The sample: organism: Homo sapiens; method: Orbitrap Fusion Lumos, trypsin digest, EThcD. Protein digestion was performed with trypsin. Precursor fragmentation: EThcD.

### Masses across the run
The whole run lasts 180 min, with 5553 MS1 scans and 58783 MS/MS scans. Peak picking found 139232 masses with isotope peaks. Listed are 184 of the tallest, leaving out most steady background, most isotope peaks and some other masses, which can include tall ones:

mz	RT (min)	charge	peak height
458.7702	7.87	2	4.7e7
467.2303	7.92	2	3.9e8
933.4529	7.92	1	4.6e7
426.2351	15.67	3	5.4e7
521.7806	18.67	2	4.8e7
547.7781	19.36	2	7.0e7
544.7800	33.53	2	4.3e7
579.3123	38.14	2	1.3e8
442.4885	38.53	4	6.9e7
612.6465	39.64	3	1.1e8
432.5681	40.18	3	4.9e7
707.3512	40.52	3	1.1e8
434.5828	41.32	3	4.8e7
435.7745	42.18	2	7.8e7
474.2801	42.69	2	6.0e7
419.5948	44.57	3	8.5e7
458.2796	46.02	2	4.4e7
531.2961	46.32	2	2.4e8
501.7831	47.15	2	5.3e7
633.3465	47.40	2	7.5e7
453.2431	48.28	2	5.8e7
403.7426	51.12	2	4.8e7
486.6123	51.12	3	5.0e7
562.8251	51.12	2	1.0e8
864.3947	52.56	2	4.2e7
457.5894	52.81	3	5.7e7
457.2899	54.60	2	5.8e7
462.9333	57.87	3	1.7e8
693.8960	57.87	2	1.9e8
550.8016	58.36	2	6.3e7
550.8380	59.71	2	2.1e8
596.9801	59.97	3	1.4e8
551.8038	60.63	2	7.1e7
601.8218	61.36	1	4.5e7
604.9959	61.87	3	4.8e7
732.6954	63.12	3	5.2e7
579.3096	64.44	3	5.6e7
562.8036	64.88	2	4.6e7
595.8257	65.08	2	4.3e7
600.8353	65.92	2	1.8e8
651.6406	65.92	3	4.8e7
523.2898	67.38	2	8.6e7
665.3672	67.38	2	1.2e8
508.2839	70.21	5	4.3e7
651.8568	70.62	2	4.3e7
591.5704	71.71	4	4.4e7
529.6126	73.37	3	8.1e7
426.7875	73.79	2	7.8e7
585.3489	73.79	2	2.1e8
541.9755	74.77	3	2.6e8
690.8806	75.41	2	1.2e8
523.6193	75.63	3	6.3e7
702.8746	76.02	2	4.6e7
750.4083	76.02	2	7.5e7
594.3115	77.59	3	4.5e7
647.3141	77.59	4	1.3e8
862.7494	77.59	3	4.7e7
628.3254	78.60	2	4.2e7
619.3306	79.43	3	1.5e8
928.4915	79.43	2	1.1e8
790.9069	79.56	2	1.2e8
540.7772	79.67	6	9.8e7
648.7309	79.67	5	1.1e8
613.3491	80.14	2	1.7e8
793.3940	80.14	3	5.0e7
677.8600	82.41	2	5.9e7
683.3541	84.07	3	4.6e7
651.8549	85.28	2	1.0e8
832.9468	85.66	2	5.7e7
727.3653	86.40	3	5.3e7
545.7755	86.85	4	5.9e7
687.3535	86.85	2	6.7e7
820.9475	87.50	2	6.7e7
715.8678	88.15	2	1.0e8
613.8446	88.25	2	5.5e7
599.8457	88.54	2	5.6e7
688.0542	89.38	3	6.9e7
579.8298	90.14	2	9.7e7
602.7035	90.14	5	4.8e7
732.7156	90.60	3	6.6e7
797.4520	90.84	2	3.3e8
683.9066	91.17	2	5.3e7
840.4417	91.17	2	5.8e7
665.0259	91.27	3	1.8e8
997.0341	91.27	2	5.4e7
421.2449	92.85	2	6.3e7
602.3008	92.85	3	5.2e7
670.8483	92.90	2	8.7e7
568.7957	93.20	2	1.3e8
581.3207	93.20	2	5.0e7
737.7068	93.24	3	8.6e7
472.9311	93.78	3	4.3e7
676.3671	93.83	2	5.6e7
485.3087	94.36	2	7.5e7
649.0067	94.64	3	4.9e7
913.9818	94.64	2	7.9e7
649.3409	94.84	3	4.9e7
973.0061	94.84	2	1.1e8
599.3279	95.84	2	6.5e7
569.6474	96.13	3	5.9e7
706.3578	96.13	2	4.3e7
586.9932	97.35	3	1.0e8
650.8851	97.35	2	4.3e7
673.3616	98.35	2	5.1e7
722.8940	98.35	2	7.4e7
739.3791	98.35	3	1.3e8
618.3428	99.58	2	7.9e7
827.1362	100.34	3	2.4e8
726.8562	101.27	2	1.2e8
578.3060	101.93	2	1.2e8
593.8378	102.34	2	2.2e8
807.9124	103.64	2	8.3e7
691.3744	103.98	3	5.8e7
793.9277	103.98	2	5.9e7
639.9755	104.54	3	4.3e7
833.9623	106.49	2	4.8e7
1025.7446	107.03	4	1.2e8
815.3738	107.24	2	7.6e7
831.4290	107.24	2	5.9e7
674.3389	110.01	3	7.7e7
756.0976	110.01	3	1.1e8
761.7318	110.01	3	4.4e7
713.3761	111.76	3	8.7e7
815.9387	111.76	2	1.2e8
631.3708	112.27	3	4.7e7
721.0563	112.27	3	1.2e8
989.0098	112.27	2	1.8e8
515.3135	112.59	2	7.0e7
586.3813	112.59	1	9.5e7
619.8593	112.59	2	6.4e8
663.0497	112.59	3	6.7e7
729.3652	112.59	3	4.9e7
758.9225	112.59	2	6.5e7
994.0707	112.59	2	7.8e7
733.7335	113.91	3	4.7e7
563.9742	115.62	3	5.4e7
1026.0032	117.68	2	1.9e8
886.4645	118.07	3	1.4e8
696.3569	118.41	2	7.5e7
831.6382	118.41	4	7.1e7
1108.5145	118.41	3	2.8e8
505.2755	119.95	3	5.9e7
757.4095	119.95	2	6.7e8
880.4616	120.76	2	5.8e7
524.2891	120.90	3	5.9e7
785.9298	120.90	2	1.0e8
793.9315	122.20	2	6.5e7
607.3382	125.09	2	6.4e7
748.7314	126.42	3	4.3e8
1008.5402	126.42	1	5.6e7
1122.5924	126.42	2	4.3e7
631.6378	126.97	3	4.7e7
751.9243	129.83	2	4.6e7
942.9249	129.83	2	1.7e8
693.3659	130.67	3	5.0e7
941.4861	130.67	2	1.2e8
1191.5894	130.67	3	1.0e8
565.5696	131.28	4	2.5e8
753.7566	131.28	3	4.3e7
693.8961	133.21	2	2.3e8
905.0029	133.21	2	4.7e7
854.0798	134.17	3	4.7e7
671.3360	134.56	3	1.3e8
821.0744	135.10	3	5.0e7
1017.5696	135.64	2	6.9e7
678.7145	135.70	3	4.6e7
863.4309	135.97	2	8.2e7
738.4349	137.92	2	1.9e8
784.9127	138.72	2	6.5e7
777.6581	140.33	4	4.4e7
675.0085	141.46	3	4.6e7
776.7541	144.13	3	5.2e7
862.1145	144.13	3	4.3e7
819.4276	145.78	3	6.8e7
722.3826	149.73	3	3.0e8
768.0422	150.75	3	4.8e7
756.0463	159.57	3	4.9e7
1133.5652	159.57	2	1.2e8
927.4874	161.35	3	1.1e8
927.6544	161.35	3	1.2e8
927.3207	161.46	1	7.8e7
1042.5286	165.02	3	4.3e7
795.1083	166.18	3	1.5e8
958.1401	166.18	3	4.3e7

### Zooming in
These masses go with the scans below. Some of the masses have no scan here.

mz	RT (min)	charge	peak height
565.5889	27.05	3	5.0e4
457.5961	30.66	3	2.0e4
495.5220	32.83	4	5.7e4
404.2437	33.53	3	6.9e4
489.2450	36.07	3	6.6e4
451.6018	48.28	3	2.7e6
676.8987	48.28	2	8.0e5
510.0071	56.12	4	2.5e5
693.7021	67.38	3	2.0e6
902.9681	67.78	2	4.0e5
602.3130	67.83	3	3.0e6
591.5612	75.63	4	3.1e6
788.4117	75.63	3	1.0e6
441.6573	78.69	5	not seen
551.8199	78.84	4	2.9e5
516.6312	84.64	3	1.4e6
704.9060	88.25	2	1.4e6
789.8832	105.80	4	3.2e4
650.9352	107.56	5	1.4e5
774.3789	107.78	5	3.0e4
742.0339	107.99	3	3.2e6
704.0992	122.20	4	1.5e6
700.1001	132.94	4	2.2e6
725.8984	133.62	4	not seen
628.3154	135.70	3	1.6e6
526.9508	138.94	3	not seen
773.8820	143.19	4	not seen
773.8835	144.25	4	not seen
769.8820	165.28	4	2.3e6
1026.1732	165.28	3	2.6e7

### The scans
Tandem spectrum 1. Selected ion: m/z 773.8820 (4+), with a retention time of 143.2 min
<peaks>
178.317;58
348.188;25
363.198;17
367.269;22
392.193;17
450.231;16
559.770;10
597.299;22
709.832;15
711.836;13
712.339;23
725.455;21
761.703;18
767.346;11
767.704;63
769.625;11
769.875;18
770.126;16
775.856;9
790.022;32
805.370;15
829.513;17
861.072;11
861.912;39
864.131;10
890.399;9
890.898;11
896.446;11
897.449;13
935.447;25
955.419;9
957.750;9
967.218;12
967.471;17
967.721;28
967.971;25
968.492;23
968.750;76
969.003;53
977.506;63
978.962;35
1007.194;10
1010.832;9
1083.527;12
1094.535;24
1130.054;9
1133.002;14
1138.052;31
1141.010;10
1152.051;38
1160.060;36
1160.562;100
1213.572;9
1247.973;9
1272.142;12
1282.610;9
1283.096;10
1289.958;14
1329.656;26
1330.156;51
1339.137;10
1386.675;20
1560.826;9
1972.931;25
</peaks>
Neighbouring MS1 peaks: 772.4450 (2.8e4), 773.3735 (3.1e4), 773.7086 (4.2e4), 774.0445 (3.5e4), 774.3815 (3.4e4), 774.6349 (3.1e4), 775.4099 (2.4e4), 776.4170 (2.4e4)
Peak assignments: 1141.01 -> y18(2+), 790.02 -> y19(3+), 559.77 -> z9(2+), 709.83 -> z11(2+), 767.35 -> z12(2+), 890.40 -> z14(2+), 1133.00 -> z18(2+), 1339.14 -> z22(2+), 725.46 -> b7, 829.51 -> c8, 1560.83 -> c14, 1272.14 -> c22(2+), 1329.66 -> c23(2+), 1386.68 -> c24(2+), 769.63 -> precursor-NH3(4+), 769.88 -> precursor-NH3(4+) isotope, 770.13 -> precursor-NH3(4+) 2nd isotope, 890.90 -> z14(2+) isotope, 1330.16 -> c23(2+) isotope
Candidate sequences:
- AVTQLLVSDLQEM(ox)VDNWKPNVEDNYR, 90%

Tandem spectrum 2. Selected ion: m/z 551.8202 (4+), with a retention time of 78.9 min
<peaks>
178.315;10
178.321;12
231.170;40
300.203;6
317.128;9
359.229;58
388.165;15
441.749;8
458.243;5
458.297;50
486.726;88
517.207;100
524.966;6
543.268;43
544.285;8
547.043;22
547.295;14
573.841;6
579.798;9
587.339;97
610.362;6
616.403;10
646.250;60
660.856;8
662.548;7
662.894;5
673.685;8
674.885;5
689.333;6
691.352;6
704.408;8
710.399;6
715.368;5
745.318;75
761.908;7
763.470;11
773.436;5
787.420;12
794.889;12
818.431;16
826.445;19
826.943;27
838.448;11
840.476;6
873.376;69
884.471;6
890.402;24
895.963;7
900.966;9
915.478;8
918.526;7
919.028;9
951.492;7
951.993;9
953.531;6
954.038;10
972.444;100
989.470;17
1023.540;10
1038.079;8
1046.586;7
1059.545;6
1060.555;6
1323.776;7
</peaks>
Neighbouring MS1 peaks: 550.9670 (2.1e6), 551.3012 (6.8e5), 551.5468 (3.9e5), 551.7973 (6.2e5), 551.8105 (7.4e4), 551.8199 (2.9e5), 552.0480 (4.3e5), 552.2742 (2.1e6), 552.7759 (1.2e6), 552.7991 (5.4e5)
Peak assignments: 441.75 -> z8(2+), 704.41 -> z13(2+), 953.53 -> z17(2+), 300.20 -> c3, 1323.78 -> c12, 840.48 -> c15(2+), 918.53 -> c16(2+), 954.04 -> c17(2+), 1038.08 -> c19(2+), 919.03 -> c16(2+) isotope
Candidate sequences:
- KGPLFTHLLLADEINRAPAK, 45%
- KGPIFTHLLLADEINRAPAK, 45%
The sequence fits with Ile and with Leu.
Likely interfering peptide: GMQAEEVQVI [z=2] - 231.17 -> y2, 317.13 -> b3, 359.23 -> y3, 388.17 -> b4, 458.30 -> y4, 517.21 -> b5, 587.34 -> y5, 646.25 -> b6, 745.32 -> b7, 787.42 -> y7, 873.38 -> b8, 915.48 -> y8, 972.44 -> b9

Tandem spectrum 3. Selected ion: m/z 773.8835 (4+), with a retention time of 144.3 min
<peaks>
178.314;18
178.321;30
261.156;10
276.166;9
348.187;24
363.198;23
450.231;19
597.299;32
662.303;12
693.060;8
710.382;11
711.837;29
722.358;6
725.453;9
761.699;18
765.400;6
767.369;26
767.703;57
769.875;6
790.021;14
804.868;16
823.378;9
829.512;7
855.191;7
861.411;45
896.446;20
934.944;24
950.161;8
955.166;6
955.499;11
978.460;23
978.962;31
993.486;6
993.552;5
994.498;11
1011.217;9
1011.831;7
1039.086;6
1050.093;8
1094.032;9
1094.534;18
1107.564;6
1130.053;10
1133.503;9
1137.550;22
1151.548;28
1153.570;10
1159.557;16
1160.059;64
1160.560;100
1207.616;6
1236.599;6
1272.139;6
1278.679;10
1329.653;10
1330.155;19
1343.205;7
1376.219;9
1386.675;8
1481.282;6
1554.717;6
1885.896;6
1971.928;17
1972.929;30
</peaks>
Same precursor as scan 1. The peaks in common include that scan's b7, c8, c22(2+), c23(2+), c24(2+) and y19(3+).
Peak assignments: 790.02 -> y19(3+), 725.45 -> b7, 829.51 -> c8, 1207.62 -> c21(2+), 1272.14 -> c22(2+), 1329.65 -> c23(2+), 1386.68 -> c24(2+), 1330.16 -> c23(2+) isotope
Candidate sequences:
- AVTQLLVSDLQEM(ox)VDNWKPNVEDNYR, 60%
- something unlisted, 40%
Likely interfering peptide: DNPIQHLTM(ox)EQVDAIFSSTR [z=3] - 276.17 -> y2, 363.20 -> y3, 450.23 -> y4, 597.30 -> y5, 710.38 -> y6, 896.45 -> y8

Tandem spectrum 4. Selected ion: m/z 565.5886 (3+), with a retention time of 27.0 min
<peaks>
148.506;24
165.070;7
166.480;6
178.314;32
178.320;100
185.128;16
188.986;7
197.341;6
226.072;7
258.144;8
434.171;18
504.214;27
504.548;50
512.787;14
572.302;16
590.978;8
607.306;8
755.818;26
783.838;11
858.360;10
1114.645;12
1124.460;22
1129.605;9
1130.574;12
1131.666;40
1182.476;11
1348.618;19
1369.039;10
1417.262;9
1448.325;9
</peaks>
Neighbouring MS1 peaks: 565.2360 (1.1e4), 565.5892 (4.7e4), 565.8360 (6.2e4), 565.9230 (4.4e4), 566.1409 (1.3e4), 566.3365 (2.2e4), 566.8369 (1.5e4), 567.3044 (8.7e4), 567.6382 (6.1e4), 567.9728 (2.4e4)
Peak assignments: 755.82 -> y13(2+), 504.21 -> y13(3+), 858.36 -> z7, 1124.46 -> z9, 185.13 -> b2, 572.30 -> c6, 1348.62 -> c12
Candidate sequences:
- LAPSEGEHTYM(ox)VC(cam)GK, 80%
- something unlisted, 20%

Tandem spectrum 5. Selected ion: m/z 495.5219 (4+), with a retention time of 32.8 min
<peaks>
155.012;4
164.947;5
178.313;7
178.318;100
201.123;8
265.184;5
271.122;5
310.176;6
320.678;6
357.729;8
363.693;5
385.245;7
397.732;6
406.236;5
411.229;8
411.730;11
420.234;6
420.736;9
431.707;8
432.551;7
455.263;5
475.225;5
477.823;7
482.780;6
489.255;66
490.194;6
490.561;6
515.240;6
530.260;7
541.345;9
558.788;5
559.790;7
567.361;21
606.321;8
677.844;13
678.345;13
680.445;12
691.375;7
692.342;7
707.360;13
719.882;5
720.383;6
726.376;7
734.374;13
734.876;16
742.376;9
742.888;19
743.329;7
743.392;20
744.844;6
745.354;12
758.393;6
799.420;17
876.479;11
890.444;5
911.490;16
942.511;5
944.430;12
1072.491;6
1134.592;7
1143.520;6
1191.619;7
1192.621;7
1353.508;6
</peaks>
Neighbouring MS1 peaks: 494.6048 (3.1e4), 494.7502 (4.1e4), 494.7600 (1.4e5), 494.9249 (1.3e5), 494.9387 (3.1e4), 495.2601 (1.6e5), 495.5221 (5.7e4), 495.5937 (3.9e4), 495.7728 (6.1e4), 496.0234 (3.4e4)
Peak assignments: 707.36 -> z13(2+), 876.48 -> z16(2+), 567.36 -> c6, 680.45 -> c7, 606.32 -> c11(2+), 691.38 -> c13(2+), 719.88 -> c14(2+), 911.49 -> c18(2+), 720.38 -> c14(2+) isotope
Candidate sequences:
- GPGLKPLYAHC(cam)LGGGTKPR, 75%
- something unlisted, 25%

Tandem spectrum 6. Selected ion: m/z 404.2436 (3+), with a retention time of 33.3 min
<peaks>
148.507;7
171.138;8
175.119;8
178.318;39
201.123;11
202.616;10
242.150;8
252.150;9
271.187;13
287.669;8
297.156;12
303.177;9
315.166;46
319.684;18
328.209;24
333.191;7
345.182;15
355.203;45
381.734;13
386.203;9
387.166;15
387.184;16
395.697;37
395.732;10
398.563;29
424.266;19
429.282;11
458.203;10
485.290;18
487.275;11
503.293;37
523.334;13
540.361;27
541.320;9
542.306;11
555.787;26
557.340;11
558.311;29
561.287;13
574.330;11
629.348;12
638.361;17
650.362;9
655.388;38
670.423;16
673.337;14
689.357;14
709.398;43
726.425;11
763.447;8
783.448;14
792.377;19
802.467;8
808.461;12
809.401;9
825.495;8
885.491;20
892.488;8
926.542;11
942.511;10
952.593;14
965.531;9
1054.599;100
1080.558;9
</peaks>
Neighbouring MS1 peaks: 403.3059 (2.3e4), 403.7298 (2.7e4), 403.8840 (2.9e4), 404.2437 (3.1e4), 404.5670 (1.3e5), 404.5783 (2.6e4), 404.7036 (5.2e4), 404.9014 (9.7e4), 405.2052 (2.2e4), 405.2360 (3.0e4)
Peak assignments: 485.29 -> y9(2+), 542.31 -> z5, 655.39 -> z6, 783.45 -> z7, 242.15 -> b2, 429.28 -> c4, 557.34 -> c5, 670.42 -> c6, 952.59 -> c9, 541.32 -> c10(2+), 315.17 -> y3-H2O, 398.56 -> precursor-NH3(3+)
Candidate sequences:
- IQLGQLKPGEK, 99%
Likely interfering peptide: RPGLVDAVTQR [z=3] - 175.12 -> y1, 303.18 -> y2, 424.27 -> b4, 503.29 -> y4, 523.33 -> b5, 574.33 -> y5, 638.36 -> b6, 689.36 -> y6, 709.40 -> b7, 808.46 -> b8

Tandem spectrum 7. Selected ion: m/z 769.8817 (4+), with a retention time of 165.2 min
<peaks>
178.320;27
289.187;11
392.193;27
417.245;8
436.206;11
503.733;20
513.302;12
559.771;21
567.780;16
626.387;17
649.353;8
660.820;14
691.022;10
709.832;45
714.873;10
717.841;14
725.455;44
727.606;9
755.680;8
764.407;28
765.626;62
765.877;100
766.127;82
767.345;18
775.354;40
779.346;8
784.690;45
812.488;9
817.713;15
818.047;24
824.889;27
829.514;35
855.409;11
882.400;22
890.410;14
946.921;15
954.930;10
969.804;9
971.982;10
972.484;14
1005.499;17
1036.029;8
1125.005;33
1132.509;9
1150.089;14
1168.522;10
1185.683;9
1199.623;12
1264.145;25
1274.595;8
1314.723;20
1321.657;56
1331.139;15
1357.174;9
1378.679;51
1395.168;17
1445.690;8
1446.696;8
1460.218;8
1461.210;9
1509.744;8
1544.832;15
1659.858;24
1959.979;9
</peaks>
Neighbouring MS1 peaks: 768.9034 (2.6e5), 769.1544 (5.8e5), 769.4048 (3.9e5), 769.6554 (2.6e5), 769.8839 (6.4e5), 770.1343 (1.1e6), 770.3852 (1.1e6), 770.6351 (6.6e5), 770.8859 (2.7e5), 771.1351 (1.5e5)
Compared with scan 1, the neutral mass is about 16.00 Da lighter. The peaks in common include that scan's b7, c8, z9(2+), z11(2+) and z12(2+). Shifted by that mass, divided by the ion's charge: that scan's c14 to 1544.83, c22(2+) to 1264.15, c23(2+) to 1321.66, c24(2+) to 1378.68, y19(3+) to 784.69.
Peak assignments: 503.73 -> y8(2+), 567.78 -> y9(2+), 660.82 -> y10(2+), 717.84 -> y11(2+), 775.35 -> y12(2+), 824.89 -> y13(2+), 890.41 -> y14(2+), 954.93 -> y15(2+), 755.68 -> y18(3+), 784.69 -> y19(3+), 817.71 -> y20(3+), 855.41 -> y21(3+), 436.21 -> z3, 779.35 -> z6, 559.77 -> z9(2+), 709.83 -> z11(2+), 767.35 -> z12(2+), 882.40 -> z14(2+), 946.92 -> z15(2+), 1125.01 -> z18(2+), 1168.52 -> z19(2+), 1274.60 -> z21(2+), 1331.14 -> z22(2+), 1395.17 -> z23(2+), 1445.69 -> z24(2+), 513.30 -> b5, 626.39 -> b6, 725.46 -> b7, 812.49 -> b8, 1036.03 -> b18(2+), 289.19 -> c3, 417.25 -> c4, 829.51 -> c8, 1185.68 -> c11, 1314.72 -> c12, 1544.83 -> c14, 1659.86 -> c15, 1959.98 -> c17, 1150.09 -> c20(2+), 1199.62 -> c21(2+), 1264.15 -> c22(2+), 1321.66 -> c23(2+), 1378.68 -> c24(2+), 1460.22 -> c25(2+), 765.63 -> precursor-NH3(4+), 765.88 -> precursor-NH3(4+) isotope, 766.13 -> precursor-NH3(4+) 2nd isotope, 818.05 -> y20(3+) isotope
Candidate sequences:
- AVTQLLVSDLQEMVDNWKPNVEDNYR, 99%

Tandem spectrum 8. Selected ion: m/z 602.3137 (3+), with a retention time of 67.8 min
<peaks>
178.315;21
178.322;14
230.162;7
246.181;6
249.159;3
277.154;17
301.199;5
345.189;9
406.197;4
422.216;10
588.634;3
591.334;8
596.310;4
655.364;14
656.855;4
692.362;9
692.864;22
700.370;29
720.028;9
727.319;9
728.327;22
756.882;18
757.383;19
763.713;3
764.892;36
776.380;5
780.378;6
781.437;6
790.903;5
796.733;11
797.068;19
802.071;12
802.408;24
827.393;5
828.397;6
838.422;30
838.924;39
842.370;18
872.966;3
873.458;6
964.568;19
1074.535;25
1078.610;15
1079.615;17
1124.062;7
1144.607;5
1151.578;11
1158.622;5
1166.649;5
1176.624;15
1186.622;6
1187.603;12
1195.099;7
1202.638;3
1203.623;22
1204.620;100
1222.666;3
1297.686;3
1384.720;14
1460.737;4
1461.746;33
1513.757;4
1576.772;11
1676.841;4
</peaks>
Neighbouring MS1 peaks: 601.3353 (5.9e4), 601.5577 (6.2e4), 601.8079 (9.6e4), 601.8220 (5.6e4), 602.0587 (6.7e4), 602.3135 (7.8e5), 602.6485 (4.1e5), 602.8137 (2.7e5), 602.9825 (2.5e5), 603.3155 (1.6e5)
Peak assignments: 246.18 -> y2, 591.33 -> y11(2+), 656.86 -> y12(2+), 700.37 -> y13(2+), 764.89 -> y14(2+), 230.16 -> z2, 345.19 -> z3, 655.36 -> z6, 964.57 -> z9, 1078.61 -> z10, 692.36 -> z13(2+), 756.88 -> z14(2+), 277.15 -> b2, 406.20 -> b3, 780.38 -> b14(2+), 728.33 -> c6, 842.37 -> c7, 1151.58 -> c10, 1461.75 -> c13, 1576.77 -> c14, 838.42 -> c15(2+), 1079.62 -> z10+H, 1166.65 -> z11+H, 1297.69 -> z12+H, 1384.72 -> z13+H, 1513.76 -> z14+H, 422.22 -> c3-H, 727.32 -> c6-H, 1460.74 -> c13-H, 249.16 -> a2, 596.31 -> precursor-H2O(3+), 757.38 -> z14(2+) isotope, 838.92 -> c15(2+) isotope
Candidate sequences:
- LYESMSNVPIRPGDVK, 99%

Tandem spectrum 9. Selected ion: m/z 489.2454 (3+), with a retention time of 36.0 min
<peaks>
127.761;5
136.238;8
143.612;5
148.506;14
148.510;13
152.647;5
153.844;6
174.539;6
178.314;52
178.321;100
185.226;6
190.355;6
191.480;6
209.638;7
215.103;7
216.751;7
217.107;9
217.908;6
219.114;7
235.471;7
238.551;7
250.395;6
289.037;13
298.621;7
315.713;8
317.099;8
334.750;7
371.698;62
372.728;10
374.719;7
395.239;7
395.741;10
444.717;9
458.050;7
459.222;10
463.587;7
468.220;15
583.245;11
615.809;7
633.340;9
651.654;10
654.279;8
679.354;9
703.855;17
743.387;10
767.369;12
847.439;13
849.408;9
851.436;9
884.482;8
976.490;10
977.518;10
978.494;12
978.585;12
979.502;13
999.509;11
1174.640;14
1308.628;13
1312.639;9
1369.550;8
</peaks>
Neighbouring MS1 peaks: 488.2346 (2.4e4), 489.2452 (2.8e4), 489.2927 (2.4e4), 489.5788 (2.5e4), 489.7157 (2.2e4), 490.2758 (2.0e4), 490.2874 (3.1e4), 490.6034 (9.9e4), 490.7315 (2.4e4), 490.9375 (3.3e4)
Peak assignments: 459.22 -> z3, 884.48 -> z7, 999.51 -> z8, 1312.64 -> z11, 468.22 -> c4, 583.25 -> c5, 654.28 -> c6, 767.37 -> c7, 1308.63 -> c11
Candidate sequences:
- HTPDDALLQHYR, 90%

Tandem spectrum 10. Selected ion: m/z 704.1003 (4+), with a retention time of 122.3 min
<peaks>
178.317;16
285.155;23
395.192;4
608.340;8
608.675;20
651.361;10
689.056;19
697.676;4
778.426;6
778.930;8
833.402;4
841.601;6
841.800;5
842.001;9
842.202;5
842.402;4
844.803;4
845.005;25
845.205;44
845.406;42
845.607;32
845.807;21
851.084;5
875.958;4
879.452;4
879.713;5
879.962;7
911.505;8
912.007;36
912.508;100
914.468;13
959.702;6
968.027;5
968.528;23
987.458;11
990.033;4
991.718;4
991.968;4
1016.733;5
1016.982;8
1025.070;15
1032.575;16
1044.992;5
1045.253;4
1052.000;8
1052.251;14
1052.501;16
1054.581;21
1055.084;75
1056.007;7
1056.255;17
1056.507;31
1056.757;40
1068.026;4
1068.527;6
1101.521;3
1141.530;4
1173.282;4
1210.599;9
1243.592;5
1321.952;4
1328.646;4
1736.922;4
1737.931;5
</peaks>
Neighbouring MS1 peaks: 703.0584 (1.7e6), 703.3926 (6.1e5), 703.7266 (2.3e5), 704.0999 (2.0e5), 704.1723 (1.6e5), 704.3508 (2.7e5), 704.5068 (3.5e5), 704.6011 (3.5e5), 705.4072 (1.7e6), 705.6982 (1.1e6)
Peak assignments: 851.08 -> y23(3+), 914.47 -> z17(2+), 1210.60 -> z22(2+), 395.19 -> c3, 987.46 -> c8, 1141.53 -> c10, 1243.59 -> c22(2+), 1328.65 -> c24(2+)
Candidate sequences:
- YVDYVGSWGPM(ox)ILGHSHPDVLEAVR, 90%

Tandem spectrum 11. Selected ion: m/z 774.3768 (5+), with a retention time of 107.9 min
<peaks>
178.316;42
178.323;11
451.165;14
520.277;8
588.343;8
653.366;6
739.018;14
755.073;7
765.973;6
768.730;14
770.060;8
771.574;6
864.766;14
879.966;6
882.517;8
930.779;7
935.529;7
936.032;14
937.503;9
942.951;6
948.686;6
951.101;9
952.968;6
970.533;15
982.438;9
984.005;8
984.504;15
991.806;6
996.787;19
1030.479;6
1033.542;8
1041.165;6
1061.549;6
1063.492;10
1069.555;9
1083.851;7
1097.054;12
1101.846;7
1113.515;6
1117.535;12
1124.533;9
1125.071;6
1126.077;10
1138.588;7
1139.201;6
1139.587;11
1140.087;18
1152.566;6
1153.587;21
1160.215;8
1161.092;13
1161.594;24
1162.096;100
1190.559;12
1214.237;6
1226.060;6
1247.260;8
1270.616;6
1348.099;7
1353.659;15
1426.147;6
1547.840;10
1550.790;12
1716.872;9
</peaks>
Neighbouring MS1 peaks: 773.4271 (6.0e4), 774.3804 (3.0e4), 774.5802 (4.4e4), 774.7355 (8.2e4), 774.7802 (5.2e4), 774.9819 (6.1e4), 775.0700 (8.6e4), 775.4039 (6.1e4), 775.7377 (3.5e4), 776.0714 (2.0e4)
Peak assignments: 882.52 -> z9, 588.34 -> z11(2+), 879.97 -> z16(2+), 1139.59 -> z21(2+), 864.77 -> z24(3+), 991.81 -> z27(3+), 1160.22 -> z31(3+), 520.28 -> c4, 982.44 -> c17(2+), 1138.59 -> y21-H2O(2+), 1140.09 -> z21(2+) isotope
Candidate sequences:
- LPYETQFDEHDAQASVDFIEPDERHTVNIGPAVK, 90%

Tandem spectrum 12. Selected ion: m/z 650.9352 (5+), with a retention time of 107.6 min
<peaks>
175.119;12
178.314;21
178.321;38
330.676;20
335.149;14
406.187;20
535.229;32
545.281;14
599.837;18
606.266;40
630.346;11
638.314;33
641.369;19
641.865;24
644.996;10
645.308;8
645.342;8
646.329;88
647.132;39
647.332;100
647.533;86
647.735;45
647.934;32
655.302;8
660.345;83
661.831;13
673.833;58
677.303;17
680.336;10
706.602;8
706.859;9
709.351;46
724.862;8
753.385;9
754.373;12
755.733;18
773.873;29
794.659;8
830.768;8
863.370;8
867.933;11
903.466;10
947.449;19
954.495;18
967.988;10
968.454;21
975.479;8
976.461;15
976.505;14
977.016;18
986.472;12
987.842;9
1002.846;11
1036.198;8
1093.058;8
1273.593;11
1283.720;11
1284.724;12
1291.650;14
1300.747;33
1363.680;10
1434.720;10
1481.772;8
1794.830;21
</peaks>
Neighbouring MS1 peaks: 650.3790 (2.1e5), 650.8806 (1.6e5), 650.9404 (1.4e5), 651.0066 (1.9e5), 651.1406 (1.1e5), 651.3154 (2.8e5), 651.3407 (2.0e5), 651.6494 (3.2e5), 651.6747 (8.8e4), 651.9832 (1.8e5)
Peak assignments: no assignments
Candidate sequences: no confident match
Part of the spectrum fits: LGSNYQAELLDAAAEAC(cam)R [z=3] - 175.12 -> y1, 335.15 -> y2, 406.19 -> y3, 535.23 -> y4, 606.27 -> y5, 677.30 -> y6, 863.37 -> y8

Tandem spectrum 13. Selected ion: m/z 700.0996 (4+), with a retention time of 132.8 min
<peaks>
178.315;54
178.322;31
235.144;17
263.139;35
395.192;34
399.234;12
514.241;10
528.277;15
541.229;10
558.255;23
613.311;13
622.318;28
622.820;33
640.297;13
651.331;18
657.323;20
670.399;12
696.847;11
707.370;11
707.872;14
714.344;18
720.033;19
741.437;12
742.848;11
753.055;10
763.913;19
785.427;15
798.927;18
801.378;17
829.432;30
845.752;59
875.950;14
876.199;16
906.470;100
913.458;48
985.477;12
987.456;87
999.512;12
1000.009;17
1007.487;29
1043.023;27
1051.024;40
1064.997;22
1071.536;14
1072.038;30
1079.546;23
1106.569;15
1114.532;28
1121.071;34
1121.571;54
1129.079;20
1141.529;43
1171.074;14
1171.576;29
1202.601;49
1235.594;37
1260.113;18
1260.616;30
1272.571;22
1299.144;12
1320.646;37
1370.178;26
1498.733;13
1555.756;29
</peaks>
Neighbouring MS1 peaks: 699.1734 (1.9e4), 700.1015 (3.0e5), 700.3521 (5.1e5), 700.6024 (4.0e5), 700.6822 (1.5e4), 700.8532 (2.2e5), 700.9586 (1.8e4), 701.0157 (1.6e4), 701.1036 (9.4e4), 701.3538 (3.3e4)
Relative to scan 10, this peptide measures about 16.00 Da lighter. The peaks in common include scan 10's c3, c8 and c10. Moved by the same mass, divided by the ion's charge: that scan's c22(2+) to 1235.59, c24(2+) to 1320.65, y23(3+) to 845.75, z17(2+) to 906.47, z22(2+) to 1202.60.
Peak assignments: 1079.55 -> y20(2+), 720.03 -> y20(3+), 1129.08 -> y21(2+), 753.06 -> y21(3+), 845.75 -> y23(3+), 670.40 -> z6, 785.43 -> z7, 1106.57 -> z10, 622.32 -> z11(2+), 707.37 -> z13(2+), 763.91 -> z14(2+), 829.43 -> z15(2+), 906.47 -> z17(2+), 999.51 -> z18(2+), 1043.02 -> z19(2+), 1071.54 -> z20(2+), 1121.07 -> z21(2+), 1202.60 -> z22(2+), 1260.11 -> z23(2+), 263.14 -> b2, 541.23 -> b4, 640.30 -> b5, 395.19 -> c3, 558.26 -> c4, 657.32 -> c5, 714.34 -> c6, 801.38 -> c7, 987.46 -> c8, 1141.53 -> c10, 1272.57 -> c11, 1498.73 -> c13, 1555.76 -> c14, 1007.49 -> c18(2+), 1065.00 -> c19(2+), 1114.53 -> c20(2+), 1171.07 -> c21(2+), 1235.59 -> c22(2+), 1320.65 -> c24(2+), 235.14 -> a2, 622.82 -> z11(2+) isotope, 707.87 -> z13(2+) isotope, 1000.01 -> z18(2+) isotope, 1072.04 -> z20(2+) isotope, 1121.57 -> z21(2+) isotope, 1171.58 -> c21(2+) isotope, 1260.62 -> z23(2+) isotope
Candidate sequences:
- YVDYVGSWGPMILGHSHPDVLEAVR, 99%

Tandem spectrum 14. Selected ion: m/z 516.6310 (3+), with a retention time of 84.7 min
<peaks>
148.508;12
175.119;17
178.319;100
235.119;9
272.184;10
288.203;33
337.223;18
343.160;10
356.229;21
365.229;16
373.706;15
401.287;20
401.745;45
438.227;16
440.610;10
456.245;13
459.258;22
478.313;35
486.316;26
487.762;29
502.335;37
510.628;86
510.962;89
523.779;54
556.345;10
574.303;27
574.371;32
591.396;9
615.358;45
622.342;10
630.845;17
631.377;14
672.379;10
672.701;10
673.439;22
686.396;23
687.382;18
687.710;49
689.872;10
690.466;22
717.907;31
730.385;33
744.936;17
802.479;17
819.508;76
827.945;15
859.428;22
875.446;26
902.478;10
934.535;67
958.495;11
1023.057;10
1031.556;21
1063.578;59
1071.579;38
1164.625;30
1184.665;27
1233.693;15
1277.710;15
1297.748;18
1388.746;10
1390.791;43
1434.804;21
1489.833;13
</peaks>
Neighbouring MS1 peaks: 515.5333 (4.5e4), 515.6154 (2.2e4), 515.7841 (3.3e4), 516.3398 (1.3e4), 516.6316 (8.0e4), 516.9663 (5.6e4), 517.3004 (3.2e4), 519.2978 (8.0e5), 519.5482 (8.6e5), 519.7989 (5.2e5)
Peak assignments: 175.12 -> y1, 288.20 -> y2, 401.29 -> y3, 502.34 -> y4, 631.38 -> y5, 373.71 -> y6(2+), 875.45 -> y7, 438.23 -> y7(2+), 487.76 -> y8(2+), 272.18 -> z2, 486.32 -> z4, 615.36 -> z5, 730.39 -> z6, 859.43 -> z7, 958.50 -> z8, 1071.58 -> z9, 1184.67 -> z10, 1297.75 -> z11, 1434.80 -> z12, 717.91 -> z12(2+), 235.12 -> b2, 574.37 -> b5, 673.44 -> b6, 337.22 -> b6(2+), 802.48 -> b7, 401.75 -> b7(2+), 459.26 -> b8(2+), 523.78 -> b9(2+), 574.30 -> b10(2+), 630.85 -> b11(2+), 687.38 -> b12(2+), 365.23 -> c3, 478.31 -> c4, 591.40 -> c5, 690.47 -> c6, 819.51 -> c7, 934.54 -> c8, 1063.58 -> c9, 1164.63 -> c10, 1277.71 -> c11, 1390.79 -> c12, 510.63 -> precursor-H2O(3+), 510.96 -> precursor-H2O(3+) isotope
Candidate sequences:
- PHILIVEDETIIR, 99%

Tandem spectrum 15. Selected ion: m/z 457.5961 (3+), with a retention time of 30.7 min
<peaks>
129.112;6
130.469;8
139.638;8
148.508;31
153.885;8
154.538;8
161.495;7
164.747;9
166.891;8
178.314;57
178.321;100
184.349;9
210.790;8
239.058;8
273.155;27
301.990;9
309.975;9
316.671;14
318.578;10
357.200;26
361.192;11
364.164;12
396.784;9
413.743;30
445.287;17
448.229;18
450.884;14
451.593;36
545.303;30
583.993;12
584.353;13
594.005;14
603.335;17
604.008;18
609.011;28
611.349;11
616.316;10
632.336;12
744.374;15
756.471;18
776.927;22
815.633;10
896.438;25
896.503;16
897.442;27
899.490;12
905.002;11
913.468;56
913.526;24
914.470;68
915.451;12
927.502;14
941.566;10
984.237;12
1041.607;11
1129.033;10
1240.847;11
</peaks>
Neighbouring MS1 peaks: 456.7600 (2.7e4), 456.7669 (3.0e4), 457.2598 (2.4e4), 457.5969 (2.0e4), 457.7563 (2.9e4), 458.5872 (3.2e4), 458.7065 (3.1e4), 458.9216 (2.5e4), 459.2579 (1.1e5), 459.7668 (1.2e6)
Peak assignments: 545.30 -> y5, 273.16 -> y5(2+), 632.34 -> y6, 316.67 -> y6(2+), 616.32 -> z6, 927.50 -> z9, 413.74 -> b8(2+), 445.29 -> c4, 756.47 -> c7, 1041.61 -> c10, 451.59 -> precursor-H2O(3+), 129.11 -> R immonium
Candidate sequences:
- TRIGTPLSPTATR, 35%
- something unlisted, 65%

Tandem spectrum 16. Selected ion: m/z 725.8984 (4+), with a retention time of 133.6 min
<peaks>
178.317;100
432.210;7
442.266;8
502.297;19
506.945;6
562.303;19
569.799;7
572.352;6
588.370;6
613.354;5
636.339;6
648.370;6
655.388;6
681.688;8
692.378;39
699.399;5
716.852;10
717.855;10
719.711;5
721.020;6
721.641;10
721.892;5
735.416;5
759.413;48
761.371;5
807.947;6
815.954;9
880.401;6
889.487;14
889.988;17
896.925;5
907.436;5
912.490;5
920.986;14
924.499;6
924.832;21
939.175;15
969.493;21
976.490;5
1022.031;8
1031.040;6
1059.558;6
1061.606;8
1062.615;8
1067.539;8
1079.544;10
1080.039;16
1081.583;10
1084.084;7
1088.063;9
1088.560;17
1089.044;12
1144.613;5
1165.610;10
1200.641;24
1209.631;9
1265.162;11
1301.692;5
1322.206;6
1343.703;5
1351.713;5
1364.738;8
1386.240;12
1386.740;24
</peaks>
Peak assignments: 588.37 -> y5, 759.41 -> y13(2+), 815.95 -> y14(2+), 889.49 -> y15(2+), 1301.69 -> y23(2+), 572.35 -> z5, 735.42 -> z6, 1061.61 -> z9, 807.95 -> z14(2+), 1265.16 -> z22(2+), 562.30 -> b11(2+), 692.38 -> b13(2+), 502.30 -> c5, 920.99 -> c17(2+), 1084.08 -> c20(2+), 1165.61 -> c21(2+), 1322.21 -> c24(2+), 1386.24 -> c25(2+), 924.50 -> c25(3+), 1062.62 -> z9+H, 721.64 -> precursor-NH3(4+), 442.27 -> int. SLLQ, 721.89 -> precursor-NH3(4+) isotope, 889.99 -> y15(2+) isotope, 1386.74 -> c25(2+) isotope
Candidate sequences:
- AKVGEEPLDIAFIPLDDKPTYSLLQK, 99%

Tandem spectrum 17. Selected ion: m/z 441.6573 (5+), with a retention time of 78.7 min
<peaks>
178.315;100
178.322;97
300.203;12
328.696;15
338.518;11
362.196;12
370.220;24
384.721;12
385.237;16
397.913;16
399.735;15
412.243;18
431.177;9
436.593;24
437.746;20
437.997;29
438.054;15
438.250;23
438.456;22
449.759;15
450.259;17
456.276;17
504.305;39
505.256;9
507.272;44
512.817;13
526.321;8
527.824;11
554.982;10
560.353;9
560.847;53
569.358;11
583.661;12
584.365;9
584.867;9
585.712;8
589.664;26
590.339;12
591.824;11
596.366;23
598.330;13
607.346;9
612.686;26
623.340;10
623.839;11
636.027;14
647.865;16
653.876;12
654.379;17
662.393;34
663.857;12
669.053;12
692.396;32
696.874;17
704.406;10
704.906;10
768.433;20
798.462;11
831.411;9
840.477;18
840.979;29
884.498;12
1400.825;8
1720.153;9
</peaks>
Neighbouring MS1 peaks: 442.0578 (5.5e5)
Peak assignments: 328.70 -> y6(2+), 385.24 -> y7(2+), 449.76 -> y8(2+), 507.27 -> y9(2+), 338.52 -> y9(3+), 362.20 -> y10(3+), 370.22 -> z4, 526.32 -> z5, 647.87 -> z12(2+), 704.41 -> z13(2+), 598.33 -> z16(3+), 636.03 -> z17(3+), 504.31 -> b9(2+), 560.85 -> b10(2+), 596.37 -> b11(2+), 397.91 -> b11(3+), 653.88 -> b12(2+), 554.98 -> b15(3+), 300.20 -> c3, 560.35 -> c5, 798.46 -> c7, 399.74 -> c7(2+), 456.28 -> c8(2+), 512.82 -> c9(2+), 569.36 -> c10(2+), 662.39 -> c12(2+), 840.48 -> c15(2+), 612.69 -> c16(3+), 692.40 -> c19(3+), 438.05 -> precursor-H2O(5+), 438.25 -> precursor-NH3(5+), 450.26 -> y8(2+) isotope, 654.38 -> b12(2+) isotope, 704.91 -> z13(2+) isotope, 840.98 -> c15(2+) isotope
Candidate sequences:
- KGPLFTHLLLADEINRAPAK, 50%
- KGPIFTHLLLADEINRAPAK, 50%
The sequence fits with Ile and with Leu.

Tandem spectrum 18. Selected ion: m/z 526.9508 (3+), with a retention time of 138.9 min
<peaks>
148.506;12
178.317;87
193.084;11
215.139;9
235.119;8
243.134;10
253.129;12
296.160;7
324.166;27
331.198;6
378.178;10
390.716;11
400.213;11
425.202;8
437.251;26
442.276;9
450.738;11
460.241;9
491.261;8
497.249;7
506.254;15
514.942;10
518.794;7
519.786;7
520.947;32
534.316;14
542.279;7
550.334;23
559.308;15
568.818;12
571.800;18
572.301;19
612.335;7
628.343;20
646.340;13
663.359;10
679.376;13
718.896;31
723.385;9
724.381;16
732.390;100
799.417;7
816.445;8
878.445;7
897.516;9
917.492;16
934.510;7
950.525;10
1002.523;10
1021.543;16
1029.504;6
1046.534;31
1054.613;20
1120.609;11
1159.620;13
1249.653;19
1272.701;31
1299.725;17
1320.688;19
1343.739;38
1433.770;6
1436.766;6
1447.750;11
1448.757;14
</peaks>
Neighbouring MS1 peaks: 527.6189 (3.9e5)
Peak assignments: 253.13 -> y2, 324.17 -> y3, 437.25 -> y4, 550.33 -> y5, 679.38 -> y6, 390.72 -> y7(2+), 950.53 -> y9, 568.82 -> y11(2+), 534.32 -> z5, 663.36 -> z6, 934.51 -> z9, 1021.54 -> z10, 1120.61 -> z11, 1249.65 -> z12, 1320.69 -> z13, 1433.77 -> z14, 243.13 -> b2, 542.28 -> b5, 799.42 -> b8, 1029.50 -> b10, 732.39 -> b14(2+), 331.20 -> c3, 460.24 -> c4, 559.31 -> c5, 646.34 -> c6, 816.45 -> c8, 917.49 -> c9, 1046.53 -> c10, 1159.62 -> c11, 1272.70 -> c12, 1343.74 -> c13, 235.12 -> y2-H2O, 296.16 -> b3-H2O, 425.20 -> b4-H2O, 723.39 -> b14-H2O(2+), 215.14 -> a2, 520.95 -> precursor-H2O(3+)
Candidate sequences:
- EIAEVSGLTELLAHP, 99%

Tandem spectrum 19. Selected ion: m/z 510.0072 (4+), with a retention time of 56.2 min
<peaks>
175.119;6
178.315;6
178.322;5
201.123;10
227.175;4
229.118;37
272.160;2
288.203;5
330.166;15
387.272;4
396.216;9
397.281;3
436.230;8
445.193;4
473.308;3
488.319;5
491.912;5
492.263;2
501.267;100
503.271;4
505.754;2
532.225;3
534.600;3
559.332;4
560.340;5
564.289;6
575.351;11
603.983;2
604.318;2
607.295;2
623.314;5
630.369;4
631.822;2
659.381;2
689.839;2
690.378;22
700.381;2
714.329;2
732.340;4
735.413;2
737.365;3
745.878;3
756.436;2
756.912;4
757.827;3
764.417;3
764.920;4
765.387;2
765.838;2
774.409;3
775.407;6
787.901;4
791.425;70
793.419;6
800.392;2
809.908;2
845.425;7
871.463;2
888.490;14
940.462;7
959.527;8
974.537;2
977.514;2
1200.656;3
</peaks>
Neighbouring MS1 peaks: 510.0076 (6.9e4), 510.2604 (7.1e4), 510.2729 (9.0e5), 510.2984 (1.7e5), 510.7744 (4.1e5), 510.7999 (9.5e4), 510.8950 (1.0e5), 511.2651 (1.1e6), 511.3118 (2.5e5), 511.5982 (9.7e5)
Peak assignments: 175.12 -> y1, 436.23 -> y4, 564.29 -> y5, 800.39 -> z15(2+), 623.31 -> b12(2+), 737.37 -> b14(2+), 491.91 -> b14(3+), 534.60 -> b15(3+), 631.82 -> c12(2+), 745.88 -> c14(2+), 809.91 -> c15(2+), 940.46 -> c18(2+), 503.27 -> b5-H2O, 505.75 -> precursor-NH3(4+)
Candidate sequences:
- HGVQVGAHPAYQDLQGFGR, 90%
Likely interfering peptide: DLTDSTVLR [z=2] - 229.12 -> b2, 288.20 -> y2, 330.17 -> b3, 387.27 -> y3, 445.19 -> b4, 488.32 -> y4, 532.23 -> b5, 575.35 -> y5, 690.38 -> y6, 732.34 -> b7, 791.43 -> y7, 845.43 -> b8

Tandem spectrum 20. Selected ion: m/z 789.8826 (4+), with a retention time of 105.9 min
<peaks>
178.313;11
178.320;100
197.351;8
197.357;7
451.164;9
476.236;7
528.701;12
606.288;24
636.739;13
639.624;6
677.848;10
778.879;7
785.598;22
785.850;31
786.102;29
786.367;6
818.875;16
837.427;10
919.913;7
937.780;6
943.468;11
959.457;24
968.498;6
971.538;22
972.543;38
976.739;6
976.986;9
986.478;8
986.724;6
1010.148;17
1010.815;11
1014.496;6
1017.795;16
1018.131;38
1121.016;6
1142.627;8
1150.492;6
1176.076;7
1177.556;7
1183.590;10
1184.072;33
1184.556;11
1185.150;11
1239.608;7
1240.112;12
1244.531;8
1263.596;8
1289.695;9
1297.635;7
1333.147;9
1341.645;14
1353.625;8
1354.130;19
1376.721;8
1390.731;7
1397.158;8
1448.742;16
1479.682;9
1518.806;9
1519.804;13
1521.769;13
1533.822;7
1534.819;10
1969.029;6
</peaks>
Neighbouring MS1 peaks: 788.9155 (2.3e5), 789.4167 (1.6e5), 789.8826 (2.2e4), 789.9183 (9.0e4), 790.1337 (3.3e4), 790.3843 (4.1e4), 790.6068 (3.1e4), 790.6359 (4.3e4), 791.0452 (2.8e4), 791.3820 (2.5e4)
Peak assignments: 818.88 -> z15(2+), 919.91 -> z17(2+), 1263.60 -> z23(2+), 1341.65 -> z24(2+), 937.78 -> z25(3+), 476.24 -> c4, 1390.73 -> c12, 1521.77 -> c13, 959.46 -> c17(2+), 1239.61 -> c22(2+), 1397.16 -> c25(2+), 1240.11 -> c22(2+) isotope
Candidate sequences:
- TVEERDIQLFAAMSGDHNPVHLDAEYAK, 90%

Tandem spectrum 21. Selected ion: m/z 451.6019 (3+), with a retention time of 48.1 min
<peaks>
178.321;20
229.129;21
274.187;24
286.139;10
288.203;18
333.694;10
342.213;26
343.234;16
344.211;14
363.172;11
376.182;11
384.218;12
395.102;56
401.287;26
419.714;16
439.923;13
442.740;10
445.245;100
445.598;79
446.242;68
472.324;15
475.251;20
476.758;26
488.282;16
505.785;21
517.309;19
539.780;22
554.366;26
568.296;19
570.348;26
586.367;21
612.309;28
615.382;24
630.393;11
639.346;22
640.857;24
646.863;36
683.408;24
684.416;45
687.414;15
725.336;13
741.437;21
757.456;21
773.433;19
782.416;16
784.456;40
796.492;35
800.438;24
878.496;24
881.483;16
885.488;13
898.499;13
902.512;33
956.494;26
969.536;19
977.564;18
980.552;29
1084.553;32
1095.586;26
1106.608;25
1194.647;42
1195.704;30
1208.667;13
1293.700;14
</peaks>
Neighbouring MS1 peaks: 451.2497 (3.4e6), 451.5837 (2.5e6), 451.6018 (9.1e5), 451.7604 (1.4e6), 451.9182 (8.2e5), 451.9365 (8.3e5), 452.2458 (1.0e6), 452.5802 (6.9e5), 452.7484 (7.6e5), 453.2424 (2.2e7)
Peak assignments: 288.20 -> y2, 401.29 -> y3, 472.32 -> y4, 586.37 -> y5, 687.41 -> y6, 344.21 -> y6(2+), 505.79 -> y9(2+), 570.35 -> z5, 800.44 -> z7, 1095.59 -> z10, 1208.67 -> z11, 343.23 -> b3, 333.69 -> b6(2+), 384.22 -> b7(2+), 476.76 -> b9(2+), 554.37 -> c5, 683.41 -> c6, 784.46 -> c7, 898.50 -> c8, 969.54 -> c9, 1195.70 -> c11, 445.60 -> precursor-H2O(3+)
Candidate sequences:
- KLTPPETNALIR, 99%

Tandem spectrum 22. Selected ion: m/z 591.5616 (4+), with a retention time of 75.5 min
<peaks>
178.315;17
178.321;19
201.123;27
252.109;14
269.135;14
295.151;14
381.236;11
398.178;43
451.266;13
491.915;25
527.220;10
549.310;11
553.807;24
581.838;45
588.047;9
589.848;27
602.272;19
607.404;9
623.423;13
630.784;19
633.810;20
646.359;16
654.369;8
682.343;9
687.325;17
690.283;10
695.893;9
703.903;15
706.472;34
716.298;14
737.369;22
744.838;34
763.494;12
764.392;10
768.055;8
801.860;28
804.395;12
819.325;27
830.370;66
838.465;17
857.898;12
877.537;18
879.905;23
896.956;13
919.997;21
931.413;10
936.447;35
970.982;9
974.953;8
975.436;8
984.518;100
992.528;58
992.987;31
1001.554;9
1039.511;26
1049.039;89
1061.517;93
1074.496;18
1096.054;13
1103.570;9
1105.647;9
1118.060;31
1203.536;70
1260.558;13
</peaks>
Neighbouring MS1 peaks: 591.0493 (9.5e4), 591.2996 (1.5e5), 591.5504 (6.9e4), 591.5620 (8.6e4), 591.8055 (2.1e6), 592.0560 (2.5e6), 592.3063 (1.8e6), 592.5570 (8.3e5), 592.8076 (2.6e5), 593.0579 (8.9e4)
Peak assignments: 633.81 -> y11(2+), 804.40 -> y16(2+), 1118.06 -> y22(2+), 682.34 -> z12(2+), 549.31 -> b12(2+), 1001.55 -> c11, 896.96 -> c18(2+), 1103.57 -> c22(2+)
Candidate sequences:
- KAIVIC(cam)AGGGGIPTMYGEDGKLR, 90%

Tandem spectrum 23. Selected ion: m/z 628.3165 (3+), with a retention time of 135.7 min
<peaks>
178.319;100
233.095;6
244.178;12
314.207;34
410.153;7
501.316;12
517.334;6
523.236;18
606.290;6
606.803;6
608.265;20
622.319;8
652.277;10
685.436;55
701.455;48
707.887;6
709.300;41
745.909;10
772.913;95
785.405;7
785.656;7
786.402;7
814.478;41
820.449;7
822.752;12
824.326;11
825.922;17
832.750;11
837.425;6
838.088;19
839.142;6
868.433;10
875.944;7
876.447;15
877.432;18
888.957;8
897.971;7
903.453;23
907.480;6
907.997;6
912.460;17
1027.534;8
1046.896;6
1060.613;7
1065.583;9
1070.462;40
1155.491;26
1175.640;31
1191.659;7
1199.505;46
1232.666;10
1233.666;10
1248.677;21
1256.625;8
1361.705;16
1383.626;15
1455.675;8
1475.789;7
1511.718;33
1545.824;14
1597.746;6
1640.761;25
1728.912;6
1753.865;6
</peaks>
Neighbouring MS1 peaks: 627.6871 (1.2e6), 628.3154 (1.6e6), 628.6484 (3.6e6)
Peak assignments: 517.33 -> y4, 701.46 -> y6, 1191.66 -> y10, 1248.68 -> y11, 745.91 -> y13(2+), 825.92 -> y14(2+), 876.45 -> y15(2+), 244.18 -> z2, 501.32 -> z4, 685.44 -> z6, 814.48 -> z7, 1060.61 -> z9, 1175.64 -> z10, 1232.67 -> z11, 1361.71 -> z12, 868.43 -> z15(2+), 233.10 -> b2, 410.15 -> c3, 523.24 -> c4, 652.28 -> c5, 709.30 -> c6, 824.33 -> c7, 1070.46 -> c9, 1199.51 -> c10, 1383.63 -> c12, 1511.72 -> c13, 1640.76 -> c14, 877.43 -> c15(2+), 1233.67 -> z11+H, 1475.79 -> z13+H
Candidate sequences:
- MTC(cam)IEGDVFEALKELK, 99%

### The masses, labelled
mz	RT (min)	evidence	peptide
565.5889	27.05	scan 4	LAPSEGEHTYM(ox)VC(cam)GK (uncertain)
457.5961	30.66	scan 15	TRIGTPLSPTATR (only a guess)
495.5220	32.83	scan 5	GPGLKPLYAHC(cam)LGGGTKPR (uncertain)
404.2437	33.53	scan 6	IQLGQLKPGEK
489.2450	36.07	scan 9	HTPDDALLQHYR
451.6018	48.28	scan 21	KLTPPETNALIR
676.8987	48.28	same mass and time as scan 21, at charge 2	KLTPPETNALIR
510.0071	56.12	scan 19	HGVQVGAHPAYQDLQGFGR
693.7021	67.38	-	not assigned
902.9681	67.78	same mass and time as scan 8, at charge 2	LYESMSNVPIRPGDVK
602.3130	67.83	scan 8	LYESMSNVPIRPGDVK
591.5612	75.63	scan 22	KAIVIC(cam)AGGGGIPTMYGEDGKLR
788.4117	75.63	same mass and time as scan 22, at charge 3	KAIVIC(cam)AGGGGIPTMYGEDGKLR
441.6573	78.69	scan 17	KGPLFTHLLLADEINRAPAK (I or L uncertain)
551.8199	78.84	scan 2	KGPLFTHLLLADEINRAPAK (I or L uncertain)
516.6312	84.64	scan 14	PHILIVEDETIIR
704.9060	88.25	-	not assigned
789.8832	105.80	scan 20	TVEERDIQLFAAMSGDHNPVHLDAEYAK
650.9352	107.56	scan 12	not assigned
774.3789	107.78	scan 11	LPYETQFDEHDAQASVDFIEPDERHTVNIGPAVK
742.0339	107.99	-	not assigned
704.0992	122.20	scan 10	YVDYVGSWGPM(ox)ILGHSHPDVLEAVR
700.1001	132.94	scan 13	YVDYVGSWGPMILGHSHPDVLEAVR
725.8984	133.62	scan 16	AKVGEEPLDIAFIPLDDKPTYSLLQK
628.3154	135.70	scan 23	MTC(cam)IEGDVFEALKELK
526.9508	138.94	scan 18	EIAEVSGLTELLAHP
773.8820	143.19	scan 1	AVTQLLVSDLQEM(ox)VDNWKPNVEDNYR
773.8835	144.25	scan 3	AVTQLLVSDLQEM(ox)VDNWKPNVEDNYR (uncertain)
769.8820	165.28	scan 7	AVTQLLVSDLQEMVDNWKPNVEDNYR
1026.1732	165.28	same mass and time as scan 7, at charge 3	AVTQLLVSDLQEMVDNWKPNVEDNYR